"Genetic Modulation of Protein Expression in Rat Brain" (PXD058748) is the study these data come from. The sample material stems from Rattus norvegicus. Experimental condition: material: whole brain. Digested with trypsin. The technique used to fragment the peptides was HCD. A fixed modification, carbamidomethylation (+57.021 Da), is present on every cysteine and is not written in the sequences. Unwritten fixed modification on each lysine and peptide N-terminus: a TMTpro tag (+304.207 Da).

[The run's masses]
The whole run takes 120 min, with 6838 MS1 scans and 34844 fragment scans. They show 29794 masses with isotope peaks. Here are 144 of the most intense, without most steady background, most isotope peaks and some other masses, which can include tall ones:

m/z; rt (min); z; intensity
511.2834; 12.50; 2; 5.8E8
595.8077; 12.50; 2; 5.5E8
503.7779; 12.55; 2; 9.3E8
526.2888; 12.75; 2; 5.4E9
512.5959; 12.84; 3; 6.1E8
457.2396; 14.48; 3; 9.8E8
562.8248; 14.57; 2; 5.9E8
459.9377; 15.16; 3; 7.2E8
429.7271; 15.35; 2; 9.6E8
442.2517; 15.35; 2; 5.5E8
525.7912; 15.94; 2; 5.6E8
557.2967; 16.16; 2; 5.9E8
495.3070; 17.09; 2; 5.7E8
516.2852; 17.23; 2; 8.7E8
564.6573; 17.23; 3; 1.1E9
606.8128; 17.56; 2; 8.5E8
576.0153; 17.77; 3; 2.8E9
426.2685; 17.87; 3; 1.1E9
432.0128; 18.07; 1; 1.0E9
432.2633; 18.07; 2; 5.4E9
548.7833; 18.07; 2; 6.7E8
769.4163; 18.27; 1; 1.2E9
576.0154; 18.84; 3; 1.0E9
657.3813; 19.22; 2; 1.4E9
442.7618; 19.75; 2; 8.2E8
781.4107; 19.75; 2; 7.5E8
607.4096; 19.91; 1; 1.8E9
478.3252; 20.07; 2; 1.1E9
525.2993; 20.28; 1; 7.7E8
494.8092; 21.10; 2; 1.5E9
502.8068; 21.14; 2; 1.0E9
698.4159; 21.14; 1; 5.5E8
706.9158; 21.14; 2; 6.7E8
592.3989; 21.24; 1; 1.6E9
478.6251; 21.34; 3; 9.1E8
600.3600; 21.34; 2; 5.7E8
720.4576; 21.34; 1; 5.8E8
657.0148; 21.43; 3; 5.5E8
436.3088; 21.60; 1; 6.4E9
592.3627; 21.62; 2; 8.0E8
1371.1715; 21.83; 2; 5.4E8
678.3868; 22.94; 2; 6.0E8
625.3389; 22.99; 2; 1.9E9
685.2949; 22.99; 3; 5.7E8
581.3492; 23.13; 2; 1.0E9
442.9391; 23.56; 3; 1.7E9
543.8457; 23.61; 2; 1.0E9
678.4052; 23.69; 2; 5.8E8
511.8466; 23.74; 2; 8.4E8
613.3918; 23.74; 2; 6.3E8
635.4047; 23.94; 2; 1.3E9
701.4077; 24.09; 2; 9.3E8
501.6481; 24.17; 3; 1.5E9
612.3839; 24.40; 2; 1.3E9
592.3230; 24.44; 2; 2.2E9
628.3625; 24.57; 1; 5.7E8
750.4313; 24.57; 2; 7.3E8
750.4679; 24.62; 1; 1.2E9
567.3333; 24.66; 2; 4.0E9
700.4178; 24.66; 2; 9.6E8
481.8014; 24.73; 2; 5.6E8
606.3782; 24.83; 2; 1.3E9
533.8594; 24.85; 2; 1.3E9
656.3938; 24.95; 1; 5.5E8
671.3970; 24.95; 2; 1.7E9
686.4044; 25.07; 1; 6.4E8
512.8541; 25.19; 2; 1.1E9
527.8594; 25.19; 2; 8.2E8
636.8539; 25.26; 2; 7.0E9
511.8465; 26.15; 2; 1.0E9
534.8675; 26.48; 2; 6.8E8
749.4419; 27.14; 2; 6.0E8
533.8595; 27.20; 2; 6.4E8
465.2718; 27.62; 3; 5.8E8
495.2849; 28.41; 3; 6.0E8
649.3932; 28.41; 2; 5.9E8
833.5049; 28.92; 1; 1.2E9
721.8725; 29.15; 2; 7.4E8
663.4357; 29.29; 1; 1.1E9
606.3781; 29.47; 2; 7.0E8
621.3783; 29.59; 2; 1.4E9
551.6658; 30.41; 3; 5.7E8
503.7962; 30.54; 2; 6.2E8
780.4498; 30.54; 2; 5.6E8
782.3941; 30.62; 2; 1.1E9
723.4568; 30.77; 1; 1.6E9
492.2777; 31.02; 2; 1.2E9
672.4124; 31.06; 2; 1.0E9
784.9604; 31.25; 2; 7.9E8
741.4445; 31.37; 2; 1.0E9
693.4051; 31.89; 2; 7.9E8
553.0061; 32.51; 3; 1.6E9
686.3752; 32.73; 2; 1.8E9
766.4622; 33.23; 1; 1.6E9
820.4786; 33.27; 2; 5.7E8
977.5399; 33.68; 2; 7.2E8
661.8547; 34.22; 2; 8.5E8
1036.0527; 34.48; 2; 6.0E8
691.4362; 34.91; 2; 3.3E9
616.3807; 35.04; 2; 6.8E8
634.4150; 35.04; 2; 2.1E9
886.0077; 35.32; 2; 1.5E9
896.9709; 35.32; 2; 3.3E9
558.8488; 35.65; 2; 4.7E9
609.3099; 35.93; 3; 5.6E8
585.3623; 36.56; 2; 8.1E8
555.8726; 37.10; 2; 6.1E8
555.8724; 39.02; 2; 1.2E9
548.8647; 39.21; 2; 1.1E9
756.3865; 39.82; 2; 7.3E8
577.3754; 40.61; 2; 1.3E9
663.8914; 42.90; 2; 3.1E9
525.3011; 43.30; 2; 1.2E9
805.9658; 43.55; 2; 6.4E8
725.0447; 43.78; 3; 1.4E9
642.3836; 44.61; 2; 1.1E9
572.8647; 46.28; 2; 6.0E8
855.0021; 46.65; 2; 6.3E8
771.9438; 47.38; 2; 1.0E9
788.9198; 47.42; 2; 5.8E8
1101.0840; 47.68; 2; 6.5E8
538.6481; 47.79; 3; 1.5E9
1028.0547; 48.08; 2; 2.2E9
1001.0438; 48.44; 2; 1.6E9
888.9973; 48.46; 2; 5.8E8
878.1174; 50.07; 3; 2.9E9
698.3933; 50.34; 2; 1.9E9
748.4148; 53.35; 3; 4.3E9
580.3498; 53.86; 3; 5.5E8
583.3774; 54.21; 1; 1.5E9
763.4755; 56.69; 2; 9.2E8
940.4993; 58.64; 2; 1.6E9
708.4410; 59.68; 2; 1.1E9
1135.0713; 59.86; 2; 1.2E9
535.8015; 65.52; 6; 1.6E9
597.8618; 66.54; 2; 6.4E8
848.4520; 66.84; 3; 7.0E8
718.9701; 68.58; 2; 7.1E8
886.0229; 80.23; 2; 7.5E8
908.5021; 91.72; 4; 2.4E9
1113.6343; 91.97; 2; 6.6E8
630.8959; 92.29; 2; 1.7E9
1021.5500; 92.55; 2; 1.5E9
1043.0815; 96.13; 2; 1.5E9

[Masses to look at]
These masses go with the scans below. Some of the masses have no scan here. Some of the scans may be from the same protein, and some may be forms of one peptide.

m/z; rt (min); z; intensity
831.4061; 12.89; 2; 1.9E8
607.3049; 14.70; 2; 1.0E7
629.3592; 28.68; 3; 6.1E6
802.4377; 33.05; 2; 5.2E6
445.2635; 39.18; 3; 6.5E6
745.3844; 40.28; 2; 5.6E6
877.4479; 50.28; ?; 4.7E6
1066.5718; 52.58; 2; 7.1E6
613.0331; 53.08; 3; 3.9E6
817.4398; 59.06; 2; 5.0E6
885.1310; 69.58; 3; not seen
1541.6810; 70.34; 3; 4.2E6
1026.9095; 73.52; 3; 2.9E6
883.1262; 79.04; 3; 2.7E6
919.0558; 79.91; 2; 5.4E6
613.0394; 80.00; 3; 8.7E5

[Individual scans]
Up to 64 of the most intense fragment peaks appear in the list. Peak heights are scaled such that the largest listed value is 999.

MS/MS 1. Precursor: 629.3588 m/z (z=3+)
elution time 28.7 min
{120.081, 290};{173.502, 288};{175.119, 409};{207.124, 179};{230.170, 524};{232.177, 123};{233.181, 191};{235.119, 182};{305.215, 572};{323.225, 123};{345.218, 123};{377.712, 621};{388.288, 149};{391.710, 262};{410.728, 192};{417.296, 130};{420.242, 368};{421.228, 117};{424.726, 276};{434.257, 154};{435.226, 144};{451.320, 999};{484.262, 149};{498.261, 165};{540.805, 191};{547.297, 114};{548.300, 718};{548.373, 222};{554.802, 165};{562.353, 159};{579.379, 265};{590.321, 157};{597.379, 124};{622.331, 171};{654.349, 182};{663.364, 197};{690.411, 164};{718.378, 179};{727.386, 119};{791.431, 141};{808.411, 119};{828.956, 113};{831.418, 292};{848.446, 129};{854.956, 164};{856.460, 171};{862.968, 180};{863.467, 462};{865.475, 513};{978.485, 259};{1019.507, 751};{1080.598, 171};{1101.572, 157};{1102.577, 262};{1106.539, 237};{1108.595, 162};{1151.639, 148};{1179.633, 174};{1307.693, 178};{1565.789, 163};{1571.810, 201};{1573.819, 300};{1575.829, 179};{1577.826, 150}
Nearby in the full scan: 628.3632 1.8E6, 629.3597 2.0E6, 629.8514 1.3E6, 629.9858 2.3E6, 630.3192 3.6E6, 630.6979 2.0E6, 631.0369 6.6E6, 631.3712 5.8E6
Fragment assignments: 451.320: y1, 305.215: cleaved tag, 831.418: b4-NH3, 120.081: imm(F), 424.726: b4 2+, 579.379: y2, 978.485: b5-NH3, 654.349: b8 2+, 718.378: b9 2+, 1307.693: b8, 1179.633: b7, 1080.598: a6, 554.802: b6 2+, 498.261: b5 2+, 690.411: y3-NH3, 1108.595: b6, 590.321: b7 2+, 434.257: b1, 1151.639: a7, 848.446: b4
Peptide call: EREEFLAQQK
Certainty: 0.99
Another precursor seems to contribute: DQPHSPNWNAVYR [z=3] - 175.119: y1, 548.300: b2, 622.331: y5, 808.411: y6, 1019.507: y8, 1106.539: y9

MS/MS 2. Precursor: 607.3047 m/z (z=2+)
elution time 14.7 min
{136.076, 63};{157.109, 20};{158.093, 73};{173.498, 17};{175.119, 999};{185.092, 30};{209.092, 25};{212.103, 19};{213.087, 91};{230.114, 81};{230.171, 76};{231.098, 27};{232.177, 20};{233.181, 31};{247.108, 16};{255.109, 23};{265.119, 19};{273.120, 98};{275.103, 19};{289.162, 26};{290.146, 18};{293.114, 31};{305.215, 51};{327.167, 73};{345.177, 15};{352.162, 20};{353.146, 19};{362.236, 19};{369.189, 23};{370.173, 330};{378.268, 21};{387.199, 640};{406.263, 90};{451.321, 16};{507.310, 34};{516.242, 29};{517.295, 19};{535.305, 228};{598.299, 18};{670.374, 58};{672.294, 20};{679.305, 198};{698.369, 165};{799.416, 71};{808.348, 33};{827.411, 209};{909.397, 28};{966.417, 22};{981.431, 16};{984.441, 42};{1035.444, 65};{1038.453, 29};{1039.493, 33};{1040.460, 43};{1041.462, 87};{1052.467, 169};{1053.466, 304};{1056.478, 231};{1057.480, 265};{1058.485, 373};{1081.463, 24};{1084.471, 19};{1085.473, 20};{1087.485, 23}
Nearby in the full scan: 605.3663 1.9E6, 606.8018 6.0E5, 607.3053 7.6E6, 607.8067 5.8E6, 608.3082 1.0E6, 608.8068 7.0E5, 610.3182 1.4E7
Fragment assignments: 175.119: y1, 387.199: y3, 370.173: y3-NH3, 535.305: b2, 827.411: b4, 679.305: y5, 698.369: b3, 273.120: y2-NH3, 213.087: int(PD), 406.263: b1, 158.093: y1-NH3, 799.416: a4, 136.076: imm(Y), 670.374: a3, 305.215: cleaved tag, 507.310: a2, 1039.493: b6, 808.348: y6, 293.114: int(EY), 185.092: int(PD-CO), 516.242: y4, 369.189: y3-H2O, 378.268: a1, 157.109: y1-H2O, 275.103: int(EY-H2O), 517.295: b2-H2O, 265.119: int(EY-CO), 598.299: precursor-H2O 2+, 290.146: y2
Peptide call: TEYEPDR
Certainty: 0.99

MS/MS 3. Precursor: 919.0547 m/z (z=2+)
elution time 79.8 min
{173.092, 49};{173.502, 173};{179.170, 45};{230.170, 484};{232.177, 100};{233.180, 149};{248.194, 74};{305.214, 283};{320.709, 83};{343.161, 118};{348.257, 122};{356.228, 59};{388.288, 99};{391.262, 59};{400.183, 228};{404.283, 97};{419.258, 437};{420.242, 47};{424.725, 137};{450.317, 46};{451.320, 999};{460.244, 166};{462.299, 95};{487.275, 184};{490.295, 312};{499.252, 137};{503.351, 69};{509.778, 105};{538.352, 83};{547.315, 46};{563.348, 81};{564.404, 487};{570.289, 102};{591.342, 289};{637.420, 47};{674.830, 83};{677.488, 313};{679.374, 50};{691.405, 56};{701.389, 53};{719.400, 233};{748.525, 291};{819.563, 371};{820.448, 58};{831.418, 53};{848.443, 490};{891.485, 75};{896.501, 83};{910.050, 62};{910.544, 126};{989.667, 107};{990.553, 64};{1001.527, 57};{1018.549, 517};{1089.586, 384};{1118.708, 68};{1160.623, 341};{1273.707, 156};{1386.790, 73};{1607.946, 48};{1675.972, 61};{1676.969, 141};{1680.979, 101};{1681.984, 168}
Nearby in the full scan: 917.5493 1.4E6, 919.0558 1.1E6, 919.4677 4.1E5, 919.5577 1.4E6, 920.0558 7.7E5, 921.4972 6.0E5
Fragment assignments: 451.320: y1, 1018.549: b7, 848.443: b5, 564.404: y2, 419.258: b1, 1089.586: b8, 819.563: y5, 1160.623: b9, 677.488: y3, 490.295: b2, 748.525: y4, 591.342: b3, 305.214: cleaved tag, 719.400: b4, 1273.707: b10, 910.544: precursor-NH3 2+, 989.667: y7, 462.299: a2, 563.348: a3, 1386.790: b11, 1118.708: y8, 990.553: a7, 910.050: precursor-H2O 2+, 391.262: a1, 820.448: a5, 1001.527: b7-NH3, 691.405: a4, 701.389: b4-H2O, 831.418: b5-NH3, 173.092: int(AT)
Peptide call: NATQEAVAALLK
Certainty: 0.99

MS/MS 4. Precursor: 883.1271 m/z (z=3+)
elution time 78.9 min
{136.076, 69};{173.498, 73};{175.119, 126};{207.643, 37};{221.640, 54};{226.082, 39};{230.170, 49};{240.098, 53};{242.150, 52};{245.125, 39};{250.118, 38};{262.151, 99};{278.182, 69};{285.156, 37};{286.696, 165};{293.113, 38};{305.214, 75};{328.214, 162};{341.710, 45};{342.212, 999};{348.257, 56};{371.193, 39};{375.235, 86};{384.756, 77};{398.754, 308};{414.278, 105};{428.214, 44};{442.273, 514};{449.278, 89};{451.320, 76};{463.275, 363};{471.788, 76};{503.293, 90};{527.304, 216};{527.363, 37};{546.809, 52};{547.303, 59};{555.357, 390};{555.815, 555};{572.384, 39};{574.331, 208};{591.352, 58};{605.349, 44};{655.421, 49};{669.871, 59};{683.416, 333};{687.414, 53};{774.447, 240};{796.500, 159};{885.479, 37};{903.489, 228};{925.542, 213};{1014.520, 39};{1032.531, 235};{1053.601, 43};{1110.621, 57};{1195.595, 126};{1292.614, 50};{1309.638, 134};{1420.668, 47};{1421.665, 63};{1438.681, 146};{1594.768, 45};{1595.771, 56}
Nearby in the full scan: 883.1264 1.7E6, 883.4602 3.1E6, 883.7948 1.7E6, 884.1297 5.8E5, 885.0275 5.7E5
Fragment assignments: 342.212: b3 2+, 555.815: b7 2+, 442.273: b1, 555.357: b2, 463.275: b5 2+, 683.416: b3, 398.754: b4 2+, 774.447: y7, 1032.531: y9, 903.489: y8, 527.304: b6 2+, 925.542: b5, 574.331: y5, 796.500: b4, 1438.681: y12, 1309.638: y11, 1195.595: y10, 175.119: y1, 414.278: a1, 262.151: y2, 503.293: y4, 375.235: y3, 305.214: cleaved tag, 136.076: imm(Y), 278.182: b2 2+, 1421.665: y12-NH3, 669.871: b9 2+, 547.303: b7-NH3 2+, 1110.621: b7, 1595.771: y14 M+1, 221.640: b1 2+, 687.414: y6, 242.150: int(LQ), 546.809: b7-H2O 2+, 1292.614: y11-NH3, 655.421: a3, 1420.668: y12-H2O, 1594.768: y14, 605.349: b8 2+, 428.214: int(LEQG), 1053.601: b6, 1014.520: y9-H2O, 245.125: y2-NH3, 371.193: int(QLE), 293.113: int(YE), 285.156: int(QGV), 885.479: y8-H2O, 527.363: a2
Peptide call: HLQLEQGVENYEESIAQLSR
Certainty: 0.99

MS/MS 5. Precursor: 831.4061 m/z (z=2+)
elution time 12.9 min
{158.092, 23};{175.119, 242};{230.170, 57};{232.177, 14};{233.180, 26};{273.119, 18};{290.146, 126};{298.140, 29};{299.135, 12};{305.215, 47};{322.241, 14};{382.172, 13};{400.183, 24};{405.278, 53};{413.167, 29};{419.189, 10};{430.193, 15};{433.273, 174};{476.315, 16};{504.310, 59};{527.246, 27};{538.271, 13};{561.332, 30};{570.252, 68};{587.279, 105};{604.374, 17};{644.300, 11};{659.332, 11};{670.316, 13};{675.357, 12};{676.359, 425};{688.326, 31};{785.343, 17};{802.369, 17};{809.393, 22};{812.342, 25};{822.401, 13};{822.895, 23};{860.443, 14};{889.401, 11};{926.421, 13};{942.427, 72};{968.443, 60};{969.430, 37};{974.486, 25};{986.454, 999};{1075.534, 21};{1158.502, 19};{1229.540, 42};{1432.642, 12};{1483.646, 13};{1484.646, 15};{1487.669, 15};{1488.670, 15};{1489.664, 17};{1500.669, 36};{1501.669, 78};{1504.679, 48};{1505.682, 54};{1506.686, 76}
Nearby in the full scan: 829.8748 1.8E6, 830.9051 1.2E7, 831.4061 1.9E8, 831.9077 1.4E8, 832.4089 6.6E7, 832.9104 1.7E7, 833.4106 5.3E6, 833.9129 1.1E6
Fragment assignments: 986.454: y9, 676.359: b4, 175.119: y1, 433.273: b1, 290.146: y2, 587.279: y5, 570.252: y5-NH3, 968.443: y9-H2O, 504.310: b2, 405.278: a1, 305.215: cleaved tag, 1229.540: y12, 969.430: y9-NH3, 688.326: y6, 561.332: b3, 413.167: int(PAED), 298.140: int(PAE), 974.486: b7, 400.183: int(PSNT), 158.092: y1-NH3, 822.895: precursor-NH3 2+, 1075.534: b8, 1158.502: y11, 273.119: y2-NH3, 785.343: y7-NH3, 802.369: y7, 476.315: a2, 860.443: b6, 670.316: y6-H2O, 822.401: precursor-H2O 2+, 299.135: int(PSN), 659.332: b4-NH3, 889.401: y8, 419.189: y3
Peptide call: QAGDPSNTPAEDR
Certainty: 0.99

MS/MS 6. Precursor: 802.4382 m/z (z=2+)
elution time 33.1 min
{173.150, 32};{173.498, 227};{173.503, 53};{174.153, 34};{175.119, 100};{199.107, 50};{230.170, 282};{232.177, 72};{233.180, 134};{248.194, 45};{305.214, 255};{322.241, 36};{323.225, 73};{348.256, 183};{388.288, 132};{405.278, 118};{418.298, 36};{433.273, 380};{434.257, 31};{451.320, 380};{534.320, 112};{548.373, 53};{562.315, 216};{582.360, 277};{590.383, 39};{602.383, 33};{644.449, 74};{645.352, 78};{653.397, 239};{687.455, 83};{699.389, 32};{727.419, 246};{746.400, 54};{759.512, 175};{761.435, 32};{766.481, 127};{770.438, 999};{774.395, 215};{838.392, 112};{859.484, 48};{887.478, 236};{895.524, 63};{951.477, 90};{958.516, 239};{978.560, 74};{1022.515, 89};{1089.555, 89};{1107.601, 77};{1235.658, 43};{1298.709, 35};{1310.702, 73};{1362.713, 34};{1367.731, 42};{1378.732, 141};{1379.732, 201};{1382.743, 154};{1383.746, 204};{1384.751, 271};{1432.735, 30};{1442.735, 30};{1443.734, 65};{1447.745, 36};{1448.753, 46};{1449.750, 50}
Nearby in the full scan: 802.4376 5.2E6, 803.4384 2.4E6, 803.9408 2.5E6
Fragment assignments: 770.438: precursor-CH4SO 2+, 451.320: y1, 433.273: b1, 582.360: y2, 305.214: cleaved tag, 653.397: y3, 958.516: b6-CH4SO, 887.478: b5-CH4SO, 562.315: b2, 774.395: b4-CH4SO, 766.481: y4, 405.278: a1, 534.320: a2, 838.392: b4, 951.477: b5, 1089.555: b7-CH4SO, 1022.515: b6, 645.352: b3-CH4SO, 1107.601: y7-CH4SO, 978.560: y6-CH4SO, 895.524: y5
Peptide call: QEM(ox)ELAMK
Certainty: 0.99

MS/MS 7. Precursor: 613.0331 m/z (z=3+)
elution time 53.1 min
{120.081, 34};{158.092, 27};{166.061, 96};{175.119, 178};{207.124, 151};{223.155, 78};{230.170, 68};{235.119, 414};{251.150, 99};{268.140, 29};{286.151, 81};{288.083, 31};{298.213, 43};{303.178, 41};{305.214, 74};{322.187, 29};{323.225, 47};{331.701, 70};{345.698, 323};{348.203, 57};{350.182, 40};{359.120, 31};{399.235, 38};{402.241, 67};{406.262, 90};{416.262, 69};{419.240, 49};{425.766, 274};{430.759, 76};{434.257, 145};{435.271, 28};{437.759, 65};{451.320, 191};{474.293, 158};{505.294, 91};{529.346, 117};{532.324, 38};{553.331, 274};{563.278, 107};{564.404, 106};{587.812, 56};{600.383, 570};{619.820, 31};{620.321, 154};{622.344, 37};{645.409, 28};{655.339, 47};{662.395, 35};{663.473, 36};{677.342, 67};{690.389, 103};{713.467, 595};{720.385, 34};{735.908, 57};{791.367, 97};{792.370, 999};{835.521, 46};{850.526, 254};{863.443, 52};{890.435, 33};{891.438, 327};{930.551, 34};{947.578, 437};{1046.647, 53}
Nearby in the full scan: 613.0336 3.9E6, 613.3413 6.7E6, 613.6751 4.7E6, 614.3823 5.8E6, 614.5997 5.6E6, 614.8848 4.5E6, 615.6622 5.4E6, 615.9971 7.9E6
Fragment assignments: 345.698: b3 2+, 553.331: b2, 451.320: y1, 564.404: y2, 690.389: b3, 406.262: b1, 305.214: cleaved tag, 402.241: b4 2+, 437.759: b5 2+, 587.812: b8 2+, 835.521: y5, 663.473: y3, 662.395: a3, 120.081: imm(F)
Peptide call: TFHLAQGDVLK
Certainty: 0.99

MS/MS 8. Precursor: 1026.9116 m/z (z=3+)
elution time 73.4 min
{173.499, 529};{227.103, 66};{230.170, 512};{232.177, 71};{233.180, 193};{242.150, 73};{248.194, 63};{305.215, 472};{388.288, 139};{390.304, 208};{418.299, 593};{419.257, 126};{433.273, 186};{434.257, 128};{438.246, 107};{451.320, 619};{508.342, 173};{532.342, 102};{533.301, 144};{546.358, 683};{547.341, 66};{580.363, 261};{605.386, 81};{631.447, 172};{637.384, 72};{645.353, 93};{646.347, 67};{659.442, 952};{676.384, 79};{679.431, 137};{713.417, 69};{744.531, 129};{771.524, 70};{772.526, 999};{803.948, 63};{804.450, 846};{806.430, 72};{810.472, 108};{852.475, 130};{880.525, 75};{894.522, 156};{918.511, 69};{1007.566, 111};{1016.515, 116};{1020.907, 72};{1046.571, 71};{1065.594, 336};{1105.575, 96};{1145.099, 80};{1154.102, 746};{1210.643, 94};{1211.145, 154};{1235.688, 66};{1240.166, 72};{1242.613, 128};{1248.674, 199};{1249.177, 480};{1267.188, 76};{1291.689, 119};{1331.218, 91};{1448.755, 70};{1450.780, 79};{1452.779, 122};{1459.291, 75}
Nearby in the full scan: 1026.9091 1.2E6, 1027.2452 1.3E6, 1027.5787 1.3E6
Fragment assignments: 772.526: b4, 659.442: b3, 1154.102: y19 2+, 546.358: b2, 451.320: y1, 418.299: b1, 305.215: cleaved tag, 1065.594: y7, 580.363: y2, 390.304: a1, 631.447: a3, 894.522: b14 2+, 1211.145: y20 2+ M+1, 533.301: y7 2+, 679.431: y3, 744.531: a4, 1291.689: y9, 1007.566: b16 2+, 810.472: y4, 438.246: int(PPSR), 1105.575: y18 2+, 1210.643: y20 2+, 1331.218: y22 2+, 605.386: b8 2+, 1145.099: y19-H2O 2+, 1267.188: y21 2+, 242.150: int(QL), 1020.907: precursor-H2O 3+, 646.347: y9 2+, 227.103: int(PE)
Peptide call: LQLLPPSRPPSAPEPEPGTMVEK
Certainty: 0.99

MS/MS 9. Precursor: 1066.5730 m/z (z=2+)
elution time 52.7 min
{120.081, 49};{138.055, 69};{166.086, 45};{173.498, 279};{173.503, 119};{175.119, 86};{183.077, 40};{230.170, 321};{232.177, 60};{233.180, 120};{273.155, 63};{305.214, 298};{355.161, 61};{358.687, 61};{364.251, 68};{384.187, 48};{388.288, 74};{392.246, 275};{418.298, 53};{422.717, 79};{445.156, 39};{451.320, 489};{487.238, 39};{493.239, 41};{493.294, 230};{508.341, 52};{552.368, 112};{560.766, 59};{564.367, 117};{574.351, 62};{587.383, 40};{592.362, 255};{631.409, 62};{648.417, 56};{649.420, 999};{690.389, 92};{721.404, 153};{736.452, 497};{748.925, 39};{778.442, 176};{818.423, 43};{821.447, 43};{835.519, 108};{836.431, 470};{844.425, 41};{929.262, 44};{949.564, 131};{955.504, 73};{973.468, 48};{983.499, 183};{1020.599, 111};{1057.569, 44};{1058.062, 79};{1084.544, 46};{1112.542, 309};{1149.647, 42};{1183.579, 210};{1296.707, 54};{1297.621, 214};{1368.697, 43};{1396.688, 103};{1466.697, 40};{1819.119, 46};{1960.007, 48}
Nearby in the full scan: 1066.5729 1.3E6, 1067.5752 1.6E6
Fragment assignments: 649.420: y3, 736.452: y4, 451.320: y1, 836.431: b5, 1112.542: b7, 305.214: cleaved tag, 392.246: b1, 592.362: b3, 493.294: b2, 1297.621: b9, 1183.579: b8, 983.499: b6, 721.404: b4, 949.564: y6, 564.367: a3, 552.368: y2, 1020.599: y7, 835.519: y5, 1396.688: b10, 1058.062: precursor-NH3 2+, 955.504: a6, 364.251: a1, 631.409: y3-H2O, 574.351: b3-H2O, 1296.707: y9, 120.081: imm(F), 1084.544: a7, 1057.569: precursor-H2O 2+, 818.423: b5-H2O, 1368.697: a10, 1149.647: y8, 1466.697: b11-NH3
Peptide call: STVEDFEANVSPTK
Certainty: 0.99

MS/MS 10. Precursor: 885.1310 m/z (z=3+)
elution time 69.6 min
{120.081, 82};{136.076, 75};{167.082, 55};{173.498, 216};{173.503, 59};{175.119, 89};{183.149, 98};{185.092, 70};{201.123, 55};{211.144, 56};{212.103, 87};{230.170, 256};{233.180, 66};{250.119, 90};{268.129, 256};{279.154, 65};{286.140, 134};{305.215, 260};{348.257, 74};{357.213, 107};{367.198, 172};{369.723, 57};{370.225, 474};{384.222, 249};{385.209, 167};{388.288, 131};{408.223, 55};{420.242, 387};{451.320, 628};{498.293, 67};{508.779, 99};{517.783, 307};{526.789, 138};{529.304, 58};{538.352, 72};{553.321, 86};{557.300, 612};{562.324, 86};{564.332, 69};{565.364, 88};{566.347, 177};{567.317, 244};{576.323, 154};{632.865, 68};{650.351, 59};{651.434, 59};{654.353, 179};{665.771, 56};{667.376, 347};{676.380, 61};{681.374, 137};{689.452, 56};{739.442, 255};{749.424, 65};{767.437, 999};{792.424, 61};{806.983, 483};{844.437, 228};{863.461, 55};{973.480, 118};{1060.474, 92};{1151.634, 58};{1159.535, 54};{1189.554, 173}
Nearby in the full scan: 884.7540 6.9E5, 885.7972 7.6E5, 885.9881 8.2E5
Fragment assignments: 767.437: b4, 451.320: y1, 557.300: b2, 420.242: b1, 667.376: b10-H2O 2+, 517.783: b7-H2O 2+, 305.215: cleaved tag, 268.129: int(PST-H2O), 739.442: a4, 384.222: b4 2+, 567.317: b8-H2O 2+, 844.437: y4, 654.353: b3, 566.347: y2, 1189.554: y7, 385.209: int(PSTV), 576.323: b8 2+, 526.789: b7 2+, 681.374: y3, 286.140: int(PST), 973.480: y5, 183.149: int(PI-CO), 136.076: imm(Y), 185.092: int(PS), 632.865: b9 2+, 498.293: int(PSTVI), 279.154: b2 2+, 749.424: b4-H2O, 676.380: b10 2+, 529.304: a2, 1151.634: b8, 211.144: int(PI), 201.123: int(TV), 167.082: int(PS-H2O)
Peptide call: DHPIPSTVISISEEYDDK
Certainty: 0.99

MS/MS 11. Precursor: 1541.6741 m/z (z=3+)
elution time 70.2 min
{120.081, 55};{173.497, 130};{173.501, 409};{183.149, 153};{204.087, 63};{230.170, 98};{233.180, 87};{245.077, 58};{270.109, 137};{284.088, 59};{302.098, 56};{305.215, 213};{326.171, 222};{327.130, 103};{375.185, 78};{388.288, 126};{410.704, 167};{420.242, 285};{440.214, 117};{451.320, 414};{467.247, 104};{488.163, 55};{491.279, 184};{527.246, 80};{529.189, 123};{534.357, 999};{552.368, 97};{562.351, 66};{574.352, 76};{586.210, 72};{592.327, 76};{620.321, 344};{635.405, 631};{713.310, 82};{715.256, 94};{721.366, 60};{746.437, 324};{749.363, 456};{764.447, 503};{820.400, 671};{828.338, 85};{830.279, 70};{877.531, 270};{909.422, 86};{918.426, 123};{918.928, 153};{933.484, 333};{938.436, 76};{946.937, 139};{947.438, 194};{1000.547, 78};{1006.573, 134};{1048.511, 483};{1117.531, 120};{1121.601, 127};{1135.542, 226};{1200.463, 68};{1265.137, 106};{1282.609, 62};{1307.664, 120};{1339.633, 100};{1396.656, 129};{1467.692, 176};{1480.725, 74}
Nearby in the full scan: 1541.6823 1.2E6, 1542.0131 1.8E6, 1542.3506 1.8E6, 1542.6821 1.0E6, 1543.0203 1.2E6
Fragment assignments: 534.357: y2-H2O, 820.400: b5, 635.405: y3-CH4SO, 764.447: y4-CH4SO, 1048.511: b7, 749.363: b4, 451.320: y1, 620.321: b3, 933.484: b6, 420.242: b1, 877.531: y5-CH4SO, 1135.542: b8, 326.171: int(PLD), 305.215: cleaved tag, 491.279: b2, 1467.692: b12, 270.109: int(DGP), 1006.573: y6-CH4SO, 1396.656: b11, 1121.601: y7-CH4SO, 529.189: int(PGDSGD), 1117.531: b8-H2O, 1307.664: y9-CH4SO, 440.214: int(PLDN), 327.130: int(DGPG), 1339.633: b10, 552.368: y2, 527.246: int(PLDNS), 592.327: a3, 1282.609: b9, 721.366: a4, 245.077: int(ED), 302.098: int(ADD), 120.081: imm(F)
Peptide call: DAEEALDSFGGAPLDNSADDADADGPGDSGDGEDELEM(ox)TK
Certainty: 0.90

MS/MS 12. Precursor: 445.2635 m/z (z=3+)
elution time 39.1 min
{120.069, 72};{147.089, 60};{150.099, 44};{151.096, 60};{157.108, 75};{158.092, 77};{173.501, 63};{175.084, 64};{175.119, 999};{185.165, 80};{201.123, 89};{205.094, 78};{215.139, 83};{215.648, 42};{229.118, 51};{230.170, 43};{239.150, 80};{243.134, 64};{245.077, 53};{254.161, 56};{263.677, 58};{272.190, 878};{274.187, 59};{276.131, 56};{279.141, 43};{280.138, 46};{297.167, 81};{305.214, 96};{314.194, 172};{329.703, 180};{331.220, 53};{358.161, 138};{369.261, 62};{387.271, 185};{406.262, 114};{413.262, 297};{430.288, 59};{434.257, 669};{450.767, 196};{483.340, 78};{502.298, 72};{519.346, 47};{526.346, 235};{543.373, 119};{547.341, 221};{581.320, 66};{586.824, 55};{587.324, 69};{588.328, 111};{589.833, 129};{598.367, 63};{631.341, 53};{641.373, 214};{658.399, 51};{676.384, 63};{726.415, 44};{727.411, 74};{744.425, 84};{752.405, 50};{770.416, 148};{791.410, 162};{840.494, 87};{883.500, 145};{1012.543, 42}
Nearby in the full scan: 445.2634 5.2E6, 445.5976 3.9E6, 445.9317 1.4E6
Fragment assignments: 175.119: y1, 272.190: y4 2+, 434.257: b1, 413.262: y3-NH3, 526.346: y4-NH3, 547.341: b2, 641.373: y5-NH3, 450.767: y7 2+, 329.703: y5 2+, 314.194: y2-NH3, 791.410: b4, 770.416: y6-NH3, 883.500: y7-NH3, 358.161: int(LED), 543.373: y4, 406.262: a1, 305.214: cleaved tag, 201.123: int(DL-CO), 215.139: int(LE-CO), 158.092: y1-NH3, 157.108: y1-H2O, 243.134: int(LE), 676.384: b3, 369.261: int(LVR), 430.288: y3, 263.677: y4-NH3 2+, 331.220: y2, 245.077: int(ED), 658.399: y5, 229.118: int(DL), 519.346: a2, 215.648: y3 2+
Peptide call: ELEDLVRR
Certainty: 0.99

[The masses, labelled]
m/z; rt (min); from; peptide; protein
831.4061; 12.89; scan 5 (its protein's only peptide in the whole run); QAGDPSNTPAEDR; Snph (rests on one peptide)
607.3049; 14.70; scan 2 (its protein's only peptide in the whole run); TEYEPDR; Nsg1 (rests on one peptide)
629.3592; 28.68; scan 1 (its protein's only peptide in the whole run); EREEFLAQQK; Ift81 (rests on one peptide)
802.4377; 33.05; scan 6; QEM(ox)ELAMK; Rufy3
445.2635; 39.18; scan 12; ELEDLVRR; Sirt2
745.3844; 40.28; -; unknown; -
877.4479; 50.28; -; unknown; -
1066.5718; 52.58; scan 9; STVEDFEANVSPTK; Fam171b
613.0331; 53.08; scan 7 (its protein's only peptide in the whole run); TFHLAQGDVLK; Csmd3 (rests on one peptide)
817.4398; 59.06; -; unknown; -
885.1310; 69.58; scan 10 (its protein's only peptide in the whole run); DHPIPSTVISISEEYDDK; Slc8a1 (rests on one peptide)
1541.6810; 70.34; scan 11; DAEEALDSFGGAPLDNSADDADADGPGDSGDGEDELEM(ox)TK; Kcnc1
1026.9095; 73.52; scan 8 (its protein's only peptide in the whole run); LQLLPPSRPPSAPEPEPGTMVEK; Gramd1a (rests on one peptide)
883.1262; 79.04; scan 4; HLQLEQGVENYEESIAQLSR; Sptbn4
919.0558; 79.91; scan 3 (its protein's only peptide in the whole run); NATQEAVAALLK; Mpdz (rests on one peptide)
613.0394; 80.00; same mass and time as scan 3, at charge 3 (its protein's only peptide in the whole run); NATQEAVAALLK; Mpdz (rests on one peptide)